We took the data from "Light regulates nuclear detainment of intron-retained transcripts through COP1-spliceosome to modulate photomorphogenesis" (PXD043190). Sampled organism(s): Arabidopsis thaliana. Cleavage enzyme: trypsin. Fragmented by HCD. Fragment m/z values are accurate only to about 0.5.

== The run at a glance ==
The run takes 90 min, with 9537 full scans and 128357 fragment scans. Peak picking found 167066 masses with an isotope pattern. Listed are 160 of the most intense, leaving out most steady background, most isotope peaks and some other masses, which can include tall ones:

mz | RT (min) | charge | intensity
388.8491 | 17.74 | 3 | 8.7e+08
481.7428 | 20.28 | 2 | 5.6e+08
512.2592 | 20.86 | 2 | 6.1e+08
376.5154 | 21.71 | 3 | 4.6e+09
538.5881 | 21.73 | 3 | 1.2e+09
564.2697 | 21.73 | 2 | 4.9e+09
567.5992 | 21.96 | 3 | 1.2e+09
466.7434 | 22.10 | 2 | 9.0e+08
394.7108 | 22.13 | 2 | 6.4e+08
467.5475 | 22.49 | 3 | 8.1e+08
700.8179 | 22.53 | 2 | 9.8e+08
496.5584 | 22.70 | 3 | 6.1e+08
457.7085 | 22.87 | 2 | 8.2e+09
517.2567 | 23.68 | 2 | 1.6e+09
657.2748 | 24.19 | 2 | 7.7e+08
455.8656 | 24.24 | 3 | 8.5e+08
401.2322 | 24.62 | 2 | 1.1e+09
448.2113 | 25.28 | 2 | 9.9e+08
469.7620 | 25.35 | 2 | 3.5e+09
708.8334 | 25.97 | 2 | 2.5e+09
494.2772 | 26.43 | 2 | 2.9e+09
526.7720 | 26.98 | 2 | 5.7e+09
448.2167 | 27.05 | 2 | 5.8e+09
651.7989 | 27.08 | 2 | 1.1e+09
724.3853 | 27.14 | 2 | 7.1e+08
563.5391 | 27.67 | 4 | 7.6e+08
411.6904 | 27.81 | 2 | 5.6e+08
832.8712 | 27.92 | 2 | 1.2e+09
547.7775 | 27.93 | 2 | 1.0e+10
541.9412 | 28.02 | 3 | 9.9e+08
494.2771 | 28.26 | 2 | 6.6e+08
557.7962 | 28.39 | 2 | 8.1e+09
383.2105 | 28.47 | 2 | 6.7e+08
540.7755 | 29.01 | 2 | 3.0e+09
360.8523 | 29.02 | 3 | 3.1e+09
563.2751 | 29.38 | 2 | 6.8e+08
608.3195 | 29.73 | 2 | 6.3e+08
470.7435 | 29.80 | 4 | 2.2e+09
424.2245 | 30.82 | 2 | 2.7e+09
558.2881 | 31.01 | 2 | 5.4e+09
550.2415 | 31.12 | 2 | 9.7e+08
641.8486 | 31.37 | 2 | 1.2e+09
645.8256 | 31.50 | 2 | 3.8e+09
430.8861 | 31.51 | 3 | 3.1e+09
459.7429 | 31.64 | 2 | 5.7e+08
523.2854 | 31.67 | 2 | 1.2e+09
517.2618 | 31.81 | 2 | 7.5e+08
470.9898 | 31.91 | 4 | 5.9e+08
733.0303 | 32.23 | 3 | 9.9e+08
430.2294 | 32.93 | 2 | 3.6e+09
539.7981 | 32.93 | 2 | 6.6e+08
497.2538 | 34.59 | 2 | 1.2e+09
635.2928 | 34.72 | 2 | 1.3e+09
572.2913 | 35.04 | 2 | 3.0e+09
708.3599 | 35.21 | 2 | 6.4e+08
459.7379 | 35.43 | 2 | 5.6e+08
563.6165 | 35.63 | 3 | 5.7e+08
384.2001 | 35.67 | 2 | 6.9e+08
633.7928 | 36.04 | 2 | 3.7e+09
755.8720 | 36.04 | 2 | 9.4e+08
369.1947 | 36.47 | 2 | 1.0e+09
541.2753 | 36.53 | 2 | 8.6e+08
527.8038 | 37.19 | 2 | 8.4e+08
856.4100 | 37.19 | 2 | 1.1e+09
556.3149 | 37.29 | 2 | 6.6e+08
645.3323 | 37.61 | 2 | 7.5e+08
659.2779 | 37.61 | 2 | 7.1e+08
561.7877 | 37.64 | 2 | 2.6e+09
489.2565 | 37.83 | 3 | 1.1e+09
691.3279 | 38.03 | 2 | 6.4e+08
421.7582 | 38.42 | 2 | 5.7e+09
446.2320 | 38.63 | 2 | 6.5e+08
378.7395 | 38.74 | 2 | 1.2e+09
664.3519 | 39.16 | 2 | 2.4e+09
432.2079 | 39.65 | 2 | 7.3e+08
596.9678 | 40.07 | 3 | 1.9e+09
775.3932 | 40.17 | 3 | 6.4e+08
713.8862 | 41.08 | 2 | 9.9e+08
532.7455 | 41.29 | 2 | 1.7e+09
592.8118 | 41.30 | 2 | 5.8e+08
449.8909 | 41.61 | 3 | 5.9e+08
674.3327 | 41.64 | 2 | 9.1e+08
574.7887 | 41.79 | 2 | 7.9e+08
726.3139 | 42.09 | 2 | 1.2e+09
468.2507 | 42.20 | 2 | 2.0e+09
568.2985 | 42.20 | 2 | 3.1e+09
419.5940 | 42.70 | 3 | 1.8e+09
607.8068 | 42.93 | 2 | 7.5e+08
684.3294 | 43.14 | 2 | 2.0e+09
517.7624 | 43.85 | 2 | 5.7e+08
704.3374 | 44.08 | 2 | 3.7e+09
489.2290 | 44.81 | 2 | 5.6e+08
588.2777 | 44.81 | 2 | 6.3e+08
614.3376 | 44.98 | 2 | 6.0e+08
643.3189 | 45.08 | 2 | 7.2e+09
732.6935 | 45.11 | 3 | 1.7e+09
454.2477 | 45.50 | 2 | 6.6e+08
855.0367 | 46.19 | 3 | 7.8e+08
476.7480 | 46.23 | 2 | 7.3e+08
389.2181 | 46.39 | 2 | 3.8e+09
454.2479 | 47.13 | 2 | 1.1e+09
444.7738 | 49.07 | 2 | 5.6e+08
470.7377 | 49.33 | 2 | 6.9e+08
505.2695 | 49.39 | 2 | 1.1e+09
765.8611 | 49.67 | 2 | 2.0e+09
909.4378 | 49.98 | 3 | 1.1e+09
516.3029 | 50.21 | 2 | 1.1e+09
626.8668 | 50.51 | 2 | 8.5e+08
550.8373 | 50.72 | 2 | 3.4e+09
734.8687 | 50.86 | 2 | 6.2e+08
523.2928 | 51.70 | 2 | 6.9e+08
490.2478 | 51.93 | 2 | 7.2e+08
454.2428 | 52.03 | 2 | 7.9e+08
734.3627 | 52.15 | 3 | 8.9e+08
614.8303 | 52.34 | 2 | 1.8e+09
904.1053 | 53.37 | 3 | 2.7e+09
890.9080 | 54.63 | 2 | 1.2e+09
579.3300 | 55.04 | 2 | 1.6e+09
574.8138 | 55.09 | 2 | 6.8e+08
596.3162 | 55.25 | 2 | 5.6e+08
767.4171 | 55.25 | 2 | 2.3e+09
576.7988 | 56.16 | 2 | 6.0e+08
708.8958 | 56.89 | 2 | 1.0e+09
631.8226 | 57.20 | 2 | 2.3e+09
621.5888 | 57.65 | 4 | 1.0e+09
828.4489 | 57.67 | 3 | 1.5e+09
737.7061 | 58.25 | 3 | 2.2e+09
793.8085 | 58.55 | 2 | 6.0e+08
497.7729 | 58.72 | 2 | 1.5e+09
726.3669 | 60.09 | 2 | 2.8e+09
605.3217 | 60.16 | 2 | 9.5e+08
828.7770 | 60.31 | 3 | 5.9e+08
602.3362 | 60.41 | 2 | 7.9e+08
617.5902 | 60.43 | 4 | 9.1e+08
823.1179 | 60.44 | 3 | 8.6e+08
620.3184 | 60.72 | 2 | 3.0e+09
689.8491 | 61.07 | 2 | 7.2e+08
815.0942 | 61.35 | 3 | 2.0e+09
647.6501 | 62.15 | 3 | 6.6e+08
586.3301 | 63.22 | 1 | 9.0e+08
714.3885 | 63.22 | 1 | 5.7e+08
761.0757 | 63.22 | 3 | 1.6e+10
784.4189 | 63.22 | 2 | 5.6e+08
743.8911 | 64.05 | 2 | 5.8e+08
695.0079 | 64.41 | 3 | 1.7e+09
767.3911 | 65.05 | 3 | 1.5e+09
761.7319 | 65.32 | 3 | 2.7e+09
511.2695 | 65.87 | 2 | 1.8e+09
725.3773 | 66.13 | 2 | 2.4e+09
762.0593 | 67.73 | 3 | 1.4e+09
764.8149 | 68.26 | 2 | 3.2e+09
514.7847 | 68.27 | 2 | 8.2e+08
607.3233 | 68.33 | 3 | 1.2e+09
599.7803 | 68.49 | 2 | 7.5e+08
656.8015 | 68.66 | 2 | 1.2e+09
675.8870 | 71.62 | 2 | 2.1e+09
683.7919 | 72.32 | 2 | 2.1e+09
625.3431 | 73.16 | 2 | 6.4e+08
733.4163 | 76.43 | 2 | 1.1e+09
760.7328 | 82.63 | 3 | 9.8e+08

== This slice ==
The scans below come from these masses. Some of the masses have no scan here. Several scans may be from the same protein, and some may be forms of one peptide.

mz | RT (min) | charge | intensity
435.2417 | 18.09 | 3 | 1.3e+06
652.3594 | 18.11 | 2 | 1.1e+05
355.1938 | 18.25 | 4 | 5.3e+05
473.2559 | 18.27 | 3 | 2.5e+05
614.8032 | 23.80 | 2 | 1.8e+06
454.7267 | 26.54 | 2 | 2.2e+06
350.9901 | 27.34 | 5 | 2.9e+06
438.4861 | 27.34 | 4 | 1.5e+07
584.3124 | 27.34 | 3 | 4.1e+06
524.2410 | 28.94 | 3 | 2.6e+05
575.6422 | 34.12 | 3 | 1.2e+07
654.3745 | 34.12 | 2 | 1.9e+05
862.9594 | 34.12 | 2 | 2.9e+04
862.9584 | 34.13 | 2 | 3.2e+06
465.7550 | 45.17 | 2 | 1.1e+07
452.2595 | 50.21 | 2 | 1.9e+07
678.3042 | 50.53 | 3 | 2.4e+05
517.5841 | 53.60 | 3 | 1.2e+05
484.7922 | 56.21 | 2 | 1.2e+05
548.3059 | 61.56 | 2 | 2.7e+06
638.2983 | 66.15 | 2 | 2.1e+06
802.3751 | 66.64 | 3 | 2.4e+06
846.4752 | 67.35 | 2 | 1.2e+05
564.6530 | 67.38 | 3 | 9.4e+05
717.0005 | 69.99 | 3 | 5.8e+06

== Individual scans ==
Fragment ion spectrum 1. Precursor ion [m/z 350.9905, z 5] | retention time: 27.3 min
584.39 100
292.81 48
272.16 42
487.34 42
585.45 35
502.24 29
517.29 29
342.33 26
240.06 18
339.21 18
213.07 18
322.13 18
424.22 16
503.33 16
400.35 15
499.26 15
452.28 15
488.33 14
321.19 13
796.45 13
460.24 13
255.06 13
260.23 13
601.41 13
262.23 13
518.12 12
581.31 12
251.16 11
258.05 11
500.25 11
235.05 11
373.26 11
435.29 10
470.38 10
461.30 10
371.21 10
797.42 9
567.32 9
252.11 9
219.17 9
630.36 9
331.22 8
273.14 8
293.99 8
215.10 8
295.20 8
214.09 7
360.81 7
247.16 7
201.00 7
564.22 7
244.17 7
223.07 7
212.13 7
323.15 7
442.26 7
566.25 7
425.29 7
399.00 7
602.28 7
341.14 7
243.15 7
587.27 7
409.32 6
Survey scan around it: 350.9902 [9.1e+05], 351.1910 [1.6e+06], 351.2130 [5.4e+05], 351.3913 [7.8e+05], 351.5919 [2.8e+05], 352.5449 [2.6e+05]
Ranked matches:
- VFSNHLEKPDPSKPR | 99%
Peak identities:
y2	272.16
y3	400.35
y4	487.34
y4^2	244.17
y5	584.39
y5^2	292.81
y7	796.45
y7^2	399.00
b2	247.16
a2	219.17
b5-H2O or y5-NH3	567.32
y4 M+1	488.33
y5 M+1	585.45

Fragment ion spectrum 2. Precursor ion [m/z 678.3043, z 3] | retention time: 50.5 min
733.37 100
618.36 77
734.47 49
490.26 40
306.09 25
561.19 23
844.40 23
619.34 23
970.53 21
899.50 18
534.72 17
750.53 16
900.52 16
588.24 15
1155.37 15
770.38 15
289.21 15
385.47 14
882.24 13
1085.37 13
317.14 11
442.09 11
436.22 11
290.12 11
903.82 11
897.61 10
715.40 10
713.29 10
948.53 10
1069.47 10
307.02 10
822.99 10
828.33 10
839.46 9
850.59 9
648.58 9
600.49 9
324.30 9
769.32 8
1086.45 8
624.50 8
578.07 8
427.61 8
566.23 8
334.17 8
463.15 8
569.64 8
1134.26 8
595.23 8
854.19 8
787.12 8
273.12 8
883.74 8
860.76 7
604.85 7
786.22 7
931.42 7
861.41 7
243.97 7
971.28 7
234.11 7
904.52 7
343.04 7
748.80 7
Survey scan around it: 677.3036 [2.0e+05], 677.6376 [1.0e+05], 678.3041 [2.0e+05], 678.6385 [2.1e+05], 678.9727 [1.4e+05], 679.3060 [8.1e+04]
Ranked matches:
- WFEAHDLADSQDGASIDR | 99%
Peak identities:
y4	490.26
y5	561.19
y6	618.36
y7	733.37
y8	861.41
y9	948.53
y12^2	624.50
y14^2	750.53
y16^2	850.59
b2	334.17
b3	463.15
b7	899.50
b8	970.53
b9	1085.37
y2-NH3	273.12
y7-H2O	715.40
y8-NH3	844.40
y9-NH3	931.42
a2	306.09
y6 M+1	619.34
y7 M+1	734.47
b9 M+1	1086.45

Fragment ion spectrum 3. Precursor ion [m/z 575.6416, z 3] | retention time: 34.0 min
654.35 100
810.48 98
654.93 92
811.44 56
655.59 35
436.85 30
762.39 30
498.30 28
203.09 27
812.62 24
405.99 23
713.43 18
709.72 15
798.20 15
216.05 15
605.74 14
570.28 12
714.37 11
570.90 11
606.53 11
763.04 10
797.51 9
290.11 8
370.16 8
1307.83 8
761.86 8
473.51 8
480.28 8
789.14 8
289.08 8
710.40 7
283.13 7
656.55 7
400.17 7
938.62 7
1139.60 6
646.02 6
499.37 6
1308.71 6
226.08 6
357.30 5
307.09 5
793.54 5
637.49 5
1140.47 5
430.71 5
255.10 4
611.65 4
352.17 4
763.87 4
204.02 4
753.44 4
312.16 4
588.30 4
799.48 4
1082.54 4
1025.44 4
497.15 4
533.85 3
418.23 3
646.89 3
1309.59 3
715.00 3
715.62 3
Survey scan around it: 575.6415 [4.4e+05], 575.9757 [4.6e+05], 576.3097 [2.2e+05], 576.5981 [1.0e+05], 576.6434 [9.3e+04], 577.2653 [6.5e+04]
Ranked matches:
- MASQPAGGSKPPTVQIR | 99%
Peak identities:
y6	713.43
y6^2	357.30
y7	810.48
y7^2	405.99
y8	938.62
y10	1082.54
y11	1139.60
y11^2	570.28
y13	1307.83
y13^2	654.35
y13^3	436.85
y15^2	762.39
y16^2	797.51
b2	203.09
b3	290.11
b4	418.23
y7-NH3	793.54
b4-H2O	400.17
b13^2 or y12^2	605.74
y6 M+1	714.37
y7 M+1	811.44
y11 M+1	1140.47
y13 M+1	1308.71

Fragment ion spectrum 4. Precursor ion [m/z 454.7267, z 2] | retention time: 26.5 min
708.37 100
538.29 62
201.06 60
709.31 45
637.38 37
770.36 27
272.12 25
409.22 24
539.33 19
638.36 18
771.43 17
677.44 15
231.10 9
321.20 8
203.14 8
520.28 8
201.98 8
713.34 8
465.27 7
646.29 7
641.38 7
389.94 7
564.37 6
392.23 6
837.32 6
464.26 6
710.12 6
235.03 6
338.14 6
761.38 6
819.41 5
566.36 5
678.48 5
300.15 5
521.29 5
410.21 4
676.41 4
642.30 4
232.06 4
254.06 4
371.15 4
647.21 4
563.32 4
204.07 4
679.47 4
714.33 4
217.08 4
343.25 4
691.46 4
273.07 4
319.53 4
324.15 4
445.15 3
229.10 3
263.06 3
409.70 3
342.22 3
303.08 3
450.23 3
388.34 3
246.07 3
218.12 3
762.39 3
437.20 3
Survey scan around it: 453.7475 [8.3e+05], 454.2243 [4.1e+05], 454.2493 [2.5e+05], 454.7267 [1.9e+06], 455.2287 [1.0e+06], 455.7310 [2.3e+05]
Ranked matches:
- AEAVEAYR | 99%
Peak identities:
y2	338.14
y3	409.22
y4	538.29
y5	637.38
y6	708.37
y7	837.32
b2	201.06
b3	272.12
b4	371.15
y2-NH3	321.20
y3-NH3	392.23
y4-H2O	520.28
y7-H2O	819.41
b3-H2O	254.06
a4	343.25
y4 M+1	539.33
y5 M+1	638.36
y6 M+1	709.31

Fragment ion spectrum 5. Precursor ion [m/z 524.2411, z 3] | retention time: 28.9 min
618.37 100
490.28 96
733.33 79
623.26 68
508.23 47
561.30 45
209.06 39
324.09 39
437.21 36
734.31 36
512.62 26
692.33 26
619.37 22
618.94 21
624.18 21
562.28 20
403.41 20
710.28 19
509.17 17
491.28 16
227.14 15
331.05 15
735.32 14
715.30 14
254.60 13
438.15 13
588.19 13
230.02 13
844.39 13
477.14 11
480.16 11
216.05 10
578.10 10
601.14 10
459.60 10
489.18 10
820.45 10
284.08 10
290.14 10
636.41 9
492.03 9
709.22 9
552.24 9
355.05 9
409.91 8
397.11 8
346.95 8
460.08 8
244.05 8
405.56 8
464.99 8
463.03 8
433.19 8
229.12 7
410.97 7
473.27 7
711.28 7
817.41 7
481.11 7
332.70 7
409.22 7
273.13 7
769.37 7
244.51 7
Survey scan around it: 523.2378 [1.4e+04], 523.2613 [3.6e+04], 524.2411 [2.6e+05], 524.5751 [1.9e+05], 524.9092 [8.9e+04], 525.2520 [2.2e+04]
Compared with scan 2, this peptide measures about 462.19 Da lighter. Recurring here: that scan's y4, y5, y6 and y7. Moved by the same mass: that scan's b7 to 437.21 (b4 here), b8 to 508.23 (b5 here), b9 to 623.26 (b6 here).
Ranked matches:
- AHDLADSQDGASIDR | 99%
Peak identities:
y2	290.14
y4	490.28
y5	561.30
y6	618.37
y7	733.33
b2	209.06
b3	324.09
b4	437.21
b5	508.23
b5^2	254.60
b6	623.26
b7	710.28
b9^2	477.14
y2-NH3	273.13
y4-NH3	473.27
y8-NH3	844.39
b7-H2O	692.33
a4	409.22
b4 M+1	438.15
y4 M+1	491.28
b5 M+1	509.17
y5 M+1	562.28
b7 M+1	711.28
y7 M+1	734.31

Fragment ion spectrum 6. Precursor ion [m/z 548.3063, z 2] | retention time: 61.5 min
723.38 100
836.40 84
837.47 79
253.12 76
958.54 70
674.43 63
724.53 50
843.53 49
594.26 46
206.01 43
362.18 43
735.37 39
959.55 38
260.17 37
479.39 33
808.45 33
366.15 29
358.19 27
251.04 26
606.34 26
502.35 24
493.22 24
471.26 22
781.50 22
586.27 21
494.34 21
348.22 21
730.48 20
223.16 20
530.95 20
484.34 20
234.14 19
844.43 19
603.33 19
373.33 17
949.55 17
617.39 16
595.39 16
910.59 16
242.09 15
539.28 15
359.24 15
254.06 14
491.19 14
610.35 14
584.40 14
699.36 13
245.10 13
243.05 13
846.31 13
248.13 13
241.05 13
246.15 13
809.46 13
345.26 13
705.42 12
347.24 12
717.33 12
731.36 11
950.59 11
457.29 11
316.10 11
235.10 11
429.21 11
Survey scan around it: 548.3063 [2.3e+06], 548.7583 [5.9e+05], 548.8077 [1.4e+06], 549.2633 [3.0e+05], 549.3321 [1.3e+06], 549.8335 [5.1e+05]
Ranked matches:
- HDLIDELIK | 75%
- HDLIDELLK | 20%
Peak identities (first sequence):
y2	260.17
y3	373.33
y4	502.35
y5	617.39
y6	730.48
y7	843.53
y8	958.54
b2	253.12
b3	366.15
b4	479.39
b5	594.26
b6	723.38
b6^2	362.18
b7	836.40
b8	949.55
y4-H2O	484.34
b3-H2O	348.22
b6-H2O	705.42
precursor-H2O^2	539.28
b5 M+1	595.39
b6 M+1	724.53
y6 M+1	731.36
y7 M+1	844.43
b8 M+1	950.59
y8 M+1	959.55

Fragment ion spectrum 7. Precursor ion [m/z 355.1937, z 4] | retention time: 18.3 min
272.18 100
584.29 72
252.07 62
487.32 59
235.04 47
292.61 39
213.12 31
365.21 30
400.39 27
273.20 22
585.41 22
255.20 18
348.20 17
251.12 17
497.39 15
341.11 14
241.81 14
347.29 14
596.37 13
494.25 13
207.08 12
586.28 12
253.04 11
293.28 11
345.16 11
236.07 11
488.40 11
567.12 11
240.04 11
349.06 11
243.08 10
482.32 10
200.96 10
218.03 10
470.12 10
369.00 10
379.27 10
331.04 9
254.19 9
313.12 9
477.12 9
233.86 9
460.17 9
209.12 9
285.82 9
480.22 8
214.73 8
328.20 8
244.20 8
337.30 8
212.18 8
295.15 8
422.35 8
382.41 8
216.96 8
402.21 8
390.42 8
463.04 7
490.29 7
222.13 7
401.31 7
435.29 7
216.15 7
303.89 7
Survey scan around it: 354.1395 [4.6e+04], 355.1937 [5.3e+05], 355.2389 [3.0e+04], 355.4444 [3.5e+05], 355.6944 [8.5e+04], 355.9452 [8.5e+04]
Relative to scan 1, the neutral mass is about 333.17 Da lighter. Recurring here: that scan's y2, y4, y5 and y5^2.
Ranked matches:
- NHLEKPDPSKPR | 99%
Peak identities:
y2	272.18
y4	487.32
y5	584.29
y5^2	292.61
y8^2	463.04
b2	252.07
b3	365.21
b4	494.25
y2-NH3	255.20
b3-NH3	348.20
y4 M+1	488.40
y5 M+1	585.41

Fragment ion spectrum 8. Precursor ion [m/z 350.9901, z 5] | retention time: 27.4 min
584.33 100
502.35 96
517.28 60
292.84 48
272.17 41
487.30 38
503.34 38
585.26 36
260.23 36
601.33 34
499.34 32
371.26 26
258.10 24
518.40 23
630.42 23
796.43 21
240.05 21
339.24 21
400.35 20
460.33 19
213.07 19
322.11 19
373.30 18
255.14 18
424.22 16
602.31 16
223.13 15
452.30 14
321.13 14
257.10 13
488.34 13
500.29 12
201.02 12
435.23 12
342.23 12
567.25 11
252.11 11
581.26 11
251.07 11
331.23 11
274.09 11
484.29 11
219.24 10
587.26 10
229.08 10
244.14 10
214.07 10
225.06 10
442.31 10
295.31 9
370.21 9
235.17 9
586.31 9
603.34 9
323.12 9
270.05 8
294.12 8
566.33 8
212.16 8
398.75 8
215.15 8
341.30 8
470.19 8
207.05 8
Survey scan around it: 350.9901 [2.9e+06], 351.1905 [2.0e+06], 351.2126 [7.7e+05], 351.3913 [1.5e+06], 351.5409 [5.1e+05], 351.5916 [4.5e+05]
Same precursor as scan 1 and at about the same time. The peaks in common include that scan's y2, y3, y4, y5, y5^2, y7 and y7^2.
Ranked matches:
- VFSNHLEKPDPSKPR | 99%
Peak identities:
y2	272.17
y3	400.35
y4	487.30
y5	584.33
y5^2	292.84
y7	796.43
y7^2	398.75
y13^3	502.35
y2-NH3	255.14
y5-H2O	566.33
b5-H2O or y5-NH3	567.25
y4 M+1	488.34

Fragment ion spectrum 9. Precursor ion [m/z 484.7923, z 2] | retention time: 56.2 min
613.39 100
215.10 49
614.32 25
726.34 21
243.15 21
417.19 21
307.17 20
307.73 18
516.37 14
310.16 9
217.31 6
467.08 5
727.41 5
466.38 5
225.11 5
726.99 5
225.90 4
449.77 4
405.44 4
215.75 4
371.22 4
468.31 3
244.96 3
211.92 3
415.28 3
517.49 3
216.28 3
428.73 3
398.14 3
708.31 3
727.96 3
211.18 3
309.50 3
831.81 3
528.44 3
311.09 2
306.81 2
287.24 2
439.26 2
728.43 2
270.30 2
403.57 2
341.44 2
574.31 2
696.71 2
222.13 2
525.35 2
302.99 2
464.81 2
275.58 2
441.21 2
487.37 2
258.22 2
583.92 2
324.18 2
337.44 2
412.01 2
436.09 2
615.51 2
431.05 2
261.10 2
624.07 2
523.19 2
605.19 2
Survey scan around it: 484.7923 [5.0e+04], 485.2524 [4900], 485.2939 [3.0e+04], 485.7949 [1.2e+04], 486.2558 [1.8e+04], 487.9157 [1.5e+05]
Ranked matches:
- EILPVLER | 90%
Peak identities:
y3	417.19
y4	516.37
y5	613.39
y5^2	307.17
y6	726.34
b2	243.15
y2-NH3	287.24
b2-H2O	225.11
a2	215.10
y4 M+1	517.49
y5 M+1	614.32

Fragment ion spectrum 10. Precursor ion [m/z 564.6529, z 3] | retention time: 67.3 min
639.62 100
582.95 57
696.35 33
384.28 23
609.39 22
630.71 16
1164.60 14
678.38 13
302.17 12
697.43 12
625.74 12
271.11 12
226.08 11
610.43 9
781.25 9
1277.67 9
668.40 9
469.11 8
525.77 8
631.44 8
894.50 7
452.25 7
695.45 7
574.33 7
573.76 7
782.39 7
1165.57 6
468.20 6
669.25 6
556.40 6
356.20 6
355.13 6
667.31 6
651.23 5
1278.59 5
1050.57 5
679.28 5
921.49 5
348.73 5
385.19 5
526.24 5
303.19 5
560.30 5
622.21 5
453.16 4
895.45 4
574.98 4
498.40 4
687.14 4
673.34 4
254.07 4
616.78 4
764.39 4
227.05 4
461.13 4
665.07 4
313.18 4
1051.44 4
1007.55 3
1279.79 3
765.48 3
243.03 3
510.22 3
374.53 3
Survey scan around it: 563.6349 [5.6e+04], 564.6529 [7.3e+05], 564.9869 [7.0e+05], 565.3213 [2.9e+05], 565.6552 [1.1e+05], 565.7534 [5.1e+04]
Ranked matches:
- NRIPQSPQENLILGL | 99%
Peak identities:
y3	302.17
b2	271.11
b3	384.28
b5	609.39
b6	696.35
b6^2	348.73
b8	921.49
b9	1050.57
b9^2	525.77
b10	1164.60
b10^2	582.95
b11	1277.67
b11^2	639.62
b14^2	781.25
b6-H2O	678.38
a3	356.20
a6	668.40
b11-H2O^2 or b11-NH3^2	630.71
b3 M+1	385.19
b5 M+1	610.43
b6 M+1	697.43
b9 M+1	1051.44
b10 M+1	1165.57
b11 M+1	1278.59

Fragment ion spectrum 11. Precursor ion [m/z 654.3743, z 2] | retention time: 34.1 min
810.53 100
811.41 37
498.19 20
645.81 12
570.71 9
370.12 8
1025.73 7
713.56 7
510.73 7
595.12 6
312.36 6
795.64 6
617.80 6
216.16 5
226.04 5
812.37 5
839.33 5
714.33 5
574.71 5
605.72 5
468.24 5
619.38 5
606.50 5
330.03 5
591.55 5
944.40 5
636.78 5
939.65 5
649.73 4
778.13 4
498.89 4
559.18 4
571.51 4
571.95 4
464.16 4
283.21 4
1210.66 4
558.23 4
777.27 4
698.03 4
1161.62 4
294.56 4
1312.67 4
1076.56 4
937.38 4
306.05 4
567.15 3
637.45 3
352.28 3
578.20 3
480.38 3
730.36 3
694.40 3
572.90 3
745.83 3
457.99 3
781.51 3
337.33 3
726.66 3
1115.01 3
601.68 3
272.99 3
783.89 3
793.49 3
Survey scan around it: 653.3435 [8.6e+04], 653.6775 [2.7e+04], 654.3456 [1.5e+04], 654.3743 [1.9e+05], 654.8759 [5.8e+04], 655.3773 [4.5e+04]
Ranked matches:
- PAGGSKPPTVQIR | 99%
Peak identities:
y7	810.53
y11^2	570.71
y12	1210.66
b3	226.04
b4	283.21
b5	370.12
b6	498.19
b7-NH3	578.20
y7 M+1	811.41

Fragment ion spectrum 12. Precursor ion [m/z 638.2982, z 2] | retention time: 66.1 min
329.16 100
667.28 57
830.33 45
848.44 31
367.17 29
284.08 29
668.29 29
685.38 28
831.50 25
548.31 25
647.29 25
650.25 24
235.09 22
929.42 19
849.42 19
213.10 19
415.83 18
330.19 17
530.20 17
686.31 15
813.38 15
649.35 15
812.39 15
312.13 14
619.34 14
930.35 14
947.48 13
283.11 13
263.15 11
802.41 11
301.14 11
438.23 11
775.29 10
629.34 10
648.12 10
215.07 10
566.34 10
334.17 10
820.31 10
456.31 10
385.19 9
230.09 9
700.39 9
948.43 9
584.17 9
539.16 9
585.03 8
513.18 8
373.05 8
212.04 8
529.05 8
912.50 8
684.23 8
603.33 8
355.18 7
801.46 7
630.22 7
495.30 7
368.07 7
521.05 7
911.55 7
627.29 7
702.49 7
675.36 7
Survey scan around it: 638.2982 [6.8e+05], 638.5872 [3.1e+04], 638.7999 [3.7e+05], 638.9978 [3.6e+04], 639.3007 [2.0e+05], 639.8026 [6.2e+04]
Ranked matches:
- QTAPDATYVYF | 99%
Peak identities:
y2	329.16
b2	230.09
b3	301.14
b5	513.18
b6	584.17
b7	685.38
b8	848.44
b9	947.48
b2-H2O	212.04
b2-NH3	213.10
b3-H2O	283.11
b3-NH3	284.08
b5-H2O	495.30
b6-H2O	566.34
b7-H2O	667.28
b8-H2O	830.33
b9-H2O	929.42
precursor-H2O^2	629.34
b7 M+1	686.31
b8-H2O M+1	831.50
b8 M+1	849.42
b9-H2O M+1	930.35
b9 M+1	948.43

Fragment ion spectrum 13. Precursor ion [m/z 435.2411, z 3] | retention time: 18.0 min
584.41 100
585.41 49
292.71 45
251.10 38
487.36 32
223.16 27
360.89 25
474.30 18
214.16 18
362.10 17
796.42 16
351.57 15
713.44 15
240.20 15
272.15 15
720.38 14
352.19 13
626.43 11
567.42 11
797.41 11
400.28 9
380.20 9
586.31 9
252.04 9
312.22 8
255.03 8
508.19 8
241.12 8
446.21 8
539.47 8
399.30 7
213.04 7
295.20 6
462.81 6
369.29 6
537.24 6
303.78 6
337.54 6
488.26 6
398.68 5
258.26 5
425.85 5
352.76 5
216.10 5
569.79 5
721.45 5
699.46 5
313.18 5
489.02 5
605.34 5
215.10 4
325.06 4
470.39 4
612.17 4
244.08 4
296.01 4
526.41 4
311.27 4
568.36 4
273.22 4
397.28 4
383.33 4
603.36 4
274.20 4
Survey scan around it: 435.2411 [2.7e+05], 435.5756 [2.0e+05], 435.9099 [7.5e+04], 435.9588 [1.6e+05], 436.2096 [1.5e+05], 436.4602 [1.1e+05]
Compared with scan 7, this peptide measures about 114.04 Da lighter. Shared peaks include scan 7's y2, y4, y5, y5^2 and y8^2. Shifted by that mass: scan 7's b3 to 251.10 (b2 here), b4 to 380.20 (b3 here).
Ranked matches:
- HLEKPDPSKPR | 99%
Peak identities:
y2	272.15
y3	400.28
y4	487.36
y5	584.41
y5^2	292.71
y6	699.46
y7	796.42
y8^2	462.81
b2	251.10
b3	380.20
b5	605.34
b6	720.38
b6^2	360.89
a2	223.16
y4 M+1	488.26
y5 M+1	585.41
b6 M+1	721.45
y7 M+1	797.41

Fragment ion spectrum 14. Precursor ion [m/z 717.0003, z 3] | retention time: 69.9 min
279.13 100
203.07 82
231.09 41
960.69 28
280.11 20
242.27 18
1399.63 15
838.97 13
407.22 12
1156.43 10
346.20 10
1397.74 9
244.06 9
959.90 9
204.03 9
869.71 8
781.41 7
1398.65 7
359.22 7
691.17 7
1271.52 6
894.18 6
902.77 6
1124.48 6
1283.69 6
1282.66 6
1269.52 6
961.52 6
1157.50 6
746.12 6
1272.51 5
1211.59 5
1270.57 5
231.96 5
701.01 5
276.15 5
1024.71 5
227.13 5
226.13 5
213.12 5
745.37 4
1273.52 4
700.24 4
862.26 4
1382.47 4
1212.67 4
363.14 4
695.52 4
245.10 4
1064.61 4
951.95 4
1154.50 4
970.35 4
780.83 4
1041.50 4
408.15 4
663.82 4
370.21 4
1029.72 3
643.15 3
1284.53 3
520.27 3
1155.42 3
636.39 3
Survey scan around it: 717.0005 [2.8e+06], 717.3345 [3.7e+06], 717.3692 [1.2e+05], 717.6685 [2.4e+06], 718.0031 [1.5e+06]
Ranked matches:
- TEDQDAFERDFFQLKPY | 99%
Peak identities:
y2	279.13
y3	407.22
y4	520.27
y11^2	745.37
y12^2	780.83
y15^2	959.90
y16^2	1024.71
b2	231.09
b3	346.20
b2-H2O	213.12
b6-NH3	643.15
a2	203.07
y3 M+1	408.15

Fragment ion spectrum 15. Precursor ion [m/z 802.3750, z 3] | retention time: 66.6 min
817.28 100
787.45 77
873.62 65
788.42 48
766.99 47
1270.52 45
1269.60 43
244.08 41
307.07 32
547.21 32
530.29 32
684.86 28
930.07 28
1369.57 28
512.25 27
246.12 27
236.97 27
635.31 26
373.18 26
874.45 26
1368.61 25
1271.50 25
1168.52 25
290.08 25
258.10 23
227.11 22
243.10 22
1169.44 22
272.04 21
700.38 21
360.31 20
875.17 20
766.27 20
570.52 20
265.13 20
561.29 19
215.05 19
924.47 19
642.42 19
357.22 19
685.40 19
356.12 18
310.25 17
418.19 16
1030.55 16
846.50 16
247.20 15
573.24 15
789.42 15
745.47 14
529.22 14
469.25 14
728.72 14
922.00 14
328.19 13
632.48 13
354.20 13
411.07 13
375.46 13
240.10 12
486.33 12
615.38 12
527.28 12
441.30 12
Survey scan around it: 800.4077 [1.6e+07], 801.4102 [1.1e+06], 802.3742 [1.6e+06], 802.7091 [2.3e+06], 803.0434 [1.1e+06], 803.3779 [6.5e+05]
Ranked matches:
- SSDQELLTYVTDEHPEWEVK | 99%
Peak identities:
y2	246.12
y4	561.29
y6	787.45
y7	924.47
y8^2	527.28
y9	1168.52
y10	1269.60
y10^2	635.31
y11	1368.61
y11^2	684.86
y12^2	766.27
y13^2	817.28
y14^2	873.62
y15^2	930.07
b3	290.08
b4	418.19
b5	547.21
y3-H2O	357.22
b3-H2O	272.04
b5-H2O	529.22
y6 M+1	788.42
y9 M+1	1169.44

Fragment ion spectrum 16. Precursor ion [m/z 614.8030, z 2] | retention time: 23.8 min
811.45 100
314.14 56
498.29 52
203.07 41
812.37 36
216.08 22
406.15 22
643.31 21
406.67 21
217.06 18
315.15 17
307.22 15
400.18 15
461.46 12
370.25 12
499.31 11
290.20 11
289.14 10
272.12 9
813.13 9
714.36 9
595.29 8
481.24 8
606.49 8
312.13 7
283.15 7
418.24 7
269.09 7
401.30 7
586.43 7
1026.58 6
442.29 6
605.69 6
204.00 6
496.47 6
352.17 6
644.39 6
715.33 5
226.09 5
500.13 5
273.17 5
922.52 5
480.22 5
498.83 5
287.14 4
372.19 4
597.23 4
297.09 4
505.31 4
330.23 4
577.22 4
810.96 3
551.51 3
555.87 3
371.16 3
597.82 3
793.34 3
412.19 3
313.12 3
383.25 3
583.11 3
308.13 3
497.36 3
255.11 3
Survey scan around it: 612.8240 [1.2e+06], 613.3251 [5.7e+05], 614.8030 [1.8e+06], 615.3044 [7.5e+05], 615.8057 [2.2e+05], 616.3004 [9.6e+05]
Compared with scan 3, this peptide measures about 496.31 Da lighter. Shared peaks include that scan's b2, b3 and b4. Moved by the same mass, divided by the ion's charge: scan 3's y6 to 217.06 (y2 here), y7 to 314.14 (y3 here), y8 to 442.29 (y4 here), y13 to 811.45 (y9 here), y13^2 to 406.15 (y9^2 here).
Ranked matches:
- MASQPAGGSKPPT | 99%
Peak identities:
y2	217.06
y3	314.14
y4	442.29
y8	714.36
y9	811.45
y9^2	406.15
y11	1026.58
b2	203.07
b3	290.20
b4	418.24
y9-H2O	793.34
y10-NH3	922.52
y10-H2O^2	461.46
b3-H2O	272.12
b4-H2O	400.18
y7 or b7	643.31
y9 M+1	812.37

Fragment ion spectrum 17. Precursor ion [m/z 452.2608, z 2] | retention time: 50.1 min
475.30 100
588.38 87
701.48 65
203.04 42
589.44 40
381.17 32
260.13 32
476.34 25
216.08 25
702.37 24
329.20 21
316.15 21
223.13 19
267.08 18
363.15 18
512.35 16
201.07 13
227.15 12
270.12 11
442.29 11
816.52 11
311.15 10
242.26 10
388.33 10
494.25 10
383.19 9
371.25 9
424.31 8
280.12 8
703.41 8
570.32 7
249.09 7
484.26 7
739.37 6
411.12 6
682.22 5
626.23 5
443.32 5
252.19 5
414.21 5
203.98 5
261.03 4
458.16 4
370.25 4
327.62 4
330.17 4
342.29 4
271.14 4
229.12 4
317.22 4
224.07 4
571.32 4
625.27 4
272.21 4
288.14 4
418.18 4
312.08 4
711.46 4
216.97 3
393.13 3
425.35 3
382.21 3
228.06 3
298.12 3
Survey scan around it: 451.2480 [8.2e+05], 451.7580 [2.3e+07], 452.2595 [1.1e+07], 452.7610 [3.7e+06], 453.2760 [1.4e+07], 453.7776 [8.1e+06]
Ranked matches:
- SDLLSQLK | 99%
Peak identities:
y2	260.13
y3	388.33
y4	475.30
y5	588.38
y6	701.48
y7	816.52
b2	203.04
b3	316.15
y2-H2O	242.26
y3-H2O	370.25
y3-NH3	371.25
y5-H2O	570.32
b3-H2O	298.12
b6-H2O	626.23
b7-H2O	739.37
a3	288.14
y4 M+1	476.34
y5 M+1	589.44
y6 M+1	702.37

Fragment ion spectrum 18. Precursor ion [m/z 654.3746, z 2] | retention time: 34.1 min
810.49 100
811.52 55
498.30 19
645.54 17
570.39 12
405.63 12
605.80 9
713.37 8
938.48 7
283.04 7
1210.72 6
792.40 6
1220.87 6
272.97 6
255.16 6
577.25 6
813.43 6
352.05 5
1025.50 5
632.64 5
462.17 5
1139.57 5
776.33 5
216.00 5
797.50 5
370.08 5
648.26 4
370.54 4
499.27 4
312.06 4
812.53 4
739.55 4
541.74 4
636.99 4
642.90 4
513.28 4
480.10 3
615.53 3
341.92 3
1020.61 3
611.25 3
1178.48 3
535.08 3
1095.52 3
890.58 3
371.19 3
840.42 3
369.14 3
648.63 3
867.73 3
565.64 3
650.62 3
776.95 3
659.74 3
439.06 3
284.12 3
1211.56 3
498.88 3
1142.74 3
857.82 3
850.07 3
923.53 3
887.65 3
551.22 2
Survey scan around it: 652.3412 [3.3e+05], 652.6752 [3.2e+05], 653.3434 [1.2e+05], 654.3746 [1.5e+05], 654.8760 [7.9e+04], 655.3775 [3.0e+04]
Same precursor as scan 11 and at about the same time. Shared peaks include that scan's b4, b5, y7 and y11^2.
Ranked matches:
- PAGGSKPPTVQIR | 99%
Peak identities:
y6	713.37
y7	810.49
y7^2	405.63
y8	938.48
y9	1025.50
y9^2	513.28
y10^2	541.74
y11	1139.57
y11^2	570.39
y12^2	605.80
b4	283.04
b5	370.08
b11	1020.61
y7-H2O	792.40
b5-H2O	352.05
b6-H2O	480.10
b7-H2O	577.25
b9-NH3	776.33
a4	255.16
b6 or y4-NH3	498.30
precursor-H2O^2	645.54
y7 M+1	811.52

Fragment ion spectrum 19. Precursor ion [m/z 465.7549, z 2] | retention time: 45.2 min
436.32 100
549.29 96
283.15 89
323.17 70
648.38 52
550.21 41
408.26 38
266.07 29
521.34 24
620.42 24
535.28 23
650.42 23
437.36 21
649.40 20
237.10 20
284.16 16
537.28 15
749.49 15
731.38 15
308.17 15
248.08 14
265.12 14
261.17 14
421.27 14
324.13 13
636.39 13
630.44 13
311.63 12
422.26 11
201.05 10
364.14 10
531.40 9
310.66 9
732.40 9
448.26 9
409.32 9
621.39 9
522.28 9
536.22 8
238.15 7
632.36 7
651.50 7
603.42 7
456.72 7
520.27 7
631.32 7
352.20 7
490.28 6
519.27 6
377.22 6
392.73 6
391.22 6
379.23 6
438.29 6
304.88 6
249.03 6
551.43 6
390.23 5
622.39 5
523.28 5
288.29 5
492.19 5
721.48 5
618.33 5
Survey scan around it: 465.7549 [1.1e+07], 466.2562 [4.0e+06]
Ranked matches:
- GAHGIIVTY | 99%
Peak identities:
y2	283.15
b3	266.07
b4	323.17
b5	436.32
b6	549.29
b7	648.38
b8	749.49
y2-H2O	265.12
b3-H2O	248.08
b6-H2O	531.40
b7-H2O	630.44
b8-H2O	731.38
a6	521.34
a7	620.42
a8	721.48
precursor-H2O^2	456.72
b5 M+1	437.36
b6 M+1	550.21
b7-H2O M+1	631.32
b7 M+1	649.40
b8-H2O M+1	732.40

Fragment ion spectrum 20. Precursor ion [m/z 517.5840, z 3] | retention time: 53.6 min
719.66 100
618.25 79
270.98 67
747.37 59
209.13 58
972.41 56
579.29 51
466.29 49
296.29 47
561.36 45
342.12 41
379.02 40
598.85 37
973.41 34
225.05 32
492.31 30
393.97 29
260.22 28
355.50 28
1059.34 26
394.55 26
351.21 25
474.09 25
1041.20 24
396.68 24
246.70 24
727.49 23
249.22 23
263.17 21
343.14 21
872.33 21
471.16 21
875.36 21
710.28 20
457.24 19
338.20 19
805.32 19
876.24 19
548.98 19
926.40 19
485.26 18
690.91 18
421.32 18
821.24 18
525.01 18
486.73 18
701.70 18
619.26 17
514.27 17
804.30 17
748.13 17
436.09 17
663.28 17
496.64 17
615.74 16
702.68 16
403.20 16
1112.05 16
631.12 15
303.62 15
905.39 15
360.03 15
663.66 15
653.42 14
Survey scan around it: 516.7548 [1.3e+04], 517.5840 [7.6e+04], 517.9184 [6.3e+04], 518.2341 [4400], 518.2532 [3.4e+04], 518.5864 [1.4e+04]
Ranked matches:
- IGIAHSPAWFEAHD | 99%
Peak identities:
y2	270.98
y3	342.12
y4	471.16
y5	618.25
y6	804.30
y7	875.36
y8	972.41
y8^2	486.73
y9	1059.34
y10^2	598.85
y12^2	690.91
y13^2	719.66
b5	492.31
b5^2	246.70
b6	579.29
b8	747.37
y5 M+1	619.26
y8 M+1	973.41

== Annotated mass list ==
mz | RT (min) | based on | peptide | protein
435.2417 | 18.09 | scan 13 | HLEKPDPSKPR | BGLU23
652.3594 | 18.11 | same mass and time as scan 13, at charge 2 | HLEKPDPSKPR | BGLU23
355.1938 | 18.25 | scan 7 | NHLEKPDPSKPR | BGLU23
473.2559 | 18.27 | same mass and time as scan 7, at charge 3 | NHLEKPDPSKPR | BGLU23
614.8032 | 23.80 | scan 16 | MASQPAGGSKPPT | RABD2C
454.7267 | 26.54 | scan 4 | AEAVEAYR | BGLU23
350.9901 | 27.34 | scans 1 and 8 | VFSNHLEKPDPSKPR | BGLU23
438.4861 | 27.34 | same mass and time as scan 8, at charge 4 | VFSNHLEKPDPSKPR | BGLU23
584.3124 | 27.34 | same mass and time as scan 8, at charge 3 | VFSNHLEKPDPSKPR | BGLU23
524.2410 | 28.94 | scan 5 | AHDLADSQDGASIDR | BGLU23
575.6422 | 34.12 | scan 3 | MASQPAGGSKPPTVQIR | RABD2C
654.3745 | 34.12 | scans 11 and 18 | PAGGSKPPTVQIR | RABD2C
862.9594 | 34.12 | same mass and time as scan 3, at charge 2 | MASQPAGGSKPPTVQIR | RABD2C
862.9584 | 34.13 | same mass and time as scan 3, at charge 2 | MASQPAGGSKPPTVQIR | RABD2C
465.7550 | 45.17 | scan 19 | GAHGIIVTY | RABD2C (or a close relative)
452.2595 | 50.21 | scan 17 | SDLLSQLK | RPN12A
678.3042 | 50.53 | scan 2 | WFEAHDLADSQDGASIDR | BGLU23
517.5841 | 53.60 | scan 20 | IGIAHSPAWFEAHD | BGLU23
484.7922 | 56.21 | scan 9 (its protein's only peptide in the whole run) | EILPVLER | PUB51 (rests on one peptide)
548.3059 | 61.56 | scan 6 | HDLIDELIK (I or L uncertain) | BGLU23 (or a close relative)
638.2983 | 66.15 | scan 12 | QTAPDATYVYF | RPN12A
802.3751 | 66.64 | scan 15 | SSDQELLTYVTDEHPEWEVK | RPN12A
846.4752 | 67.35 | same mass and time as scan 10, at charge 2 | NRIPQSPQENLILGL | RPN12A
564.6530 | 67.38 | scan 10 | NRIPQSPQENLILGL | RPN12A
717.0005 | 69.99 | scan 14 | TEDQDAFERDFFQLKPY | RPN12A

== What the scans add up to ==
- Scans 1, 2, 4, 5, 6, 7, 8, 13 and 20: 8 peptides of Beta-glucosidase 23 (BGLU23, Q9SR37). These scans cover residues 138-146, 251-258, 268-293 and 349-363 of its 524 residues. 1 of the peptides could also come from a close relative.
- Scans 3, 11, 16, 18 and 19: 4 peptides of Ras-related protein RABD2c (RABD2C, Q9SEH3). These scans cover residues 80-88 and 173-189 of its 202 residues. 1 of the peptides could also come from a close relative.
- Scans 10, 12, 14, 15 and 17: 5 peptides of 26S proteasome non-ATPase regulatory subunit 8 homolog A (RPN12A, Q9SGW3). These scans cover residues 28-35, 75-91, 97-111, 165-175 and 210-229 of its 267 residues.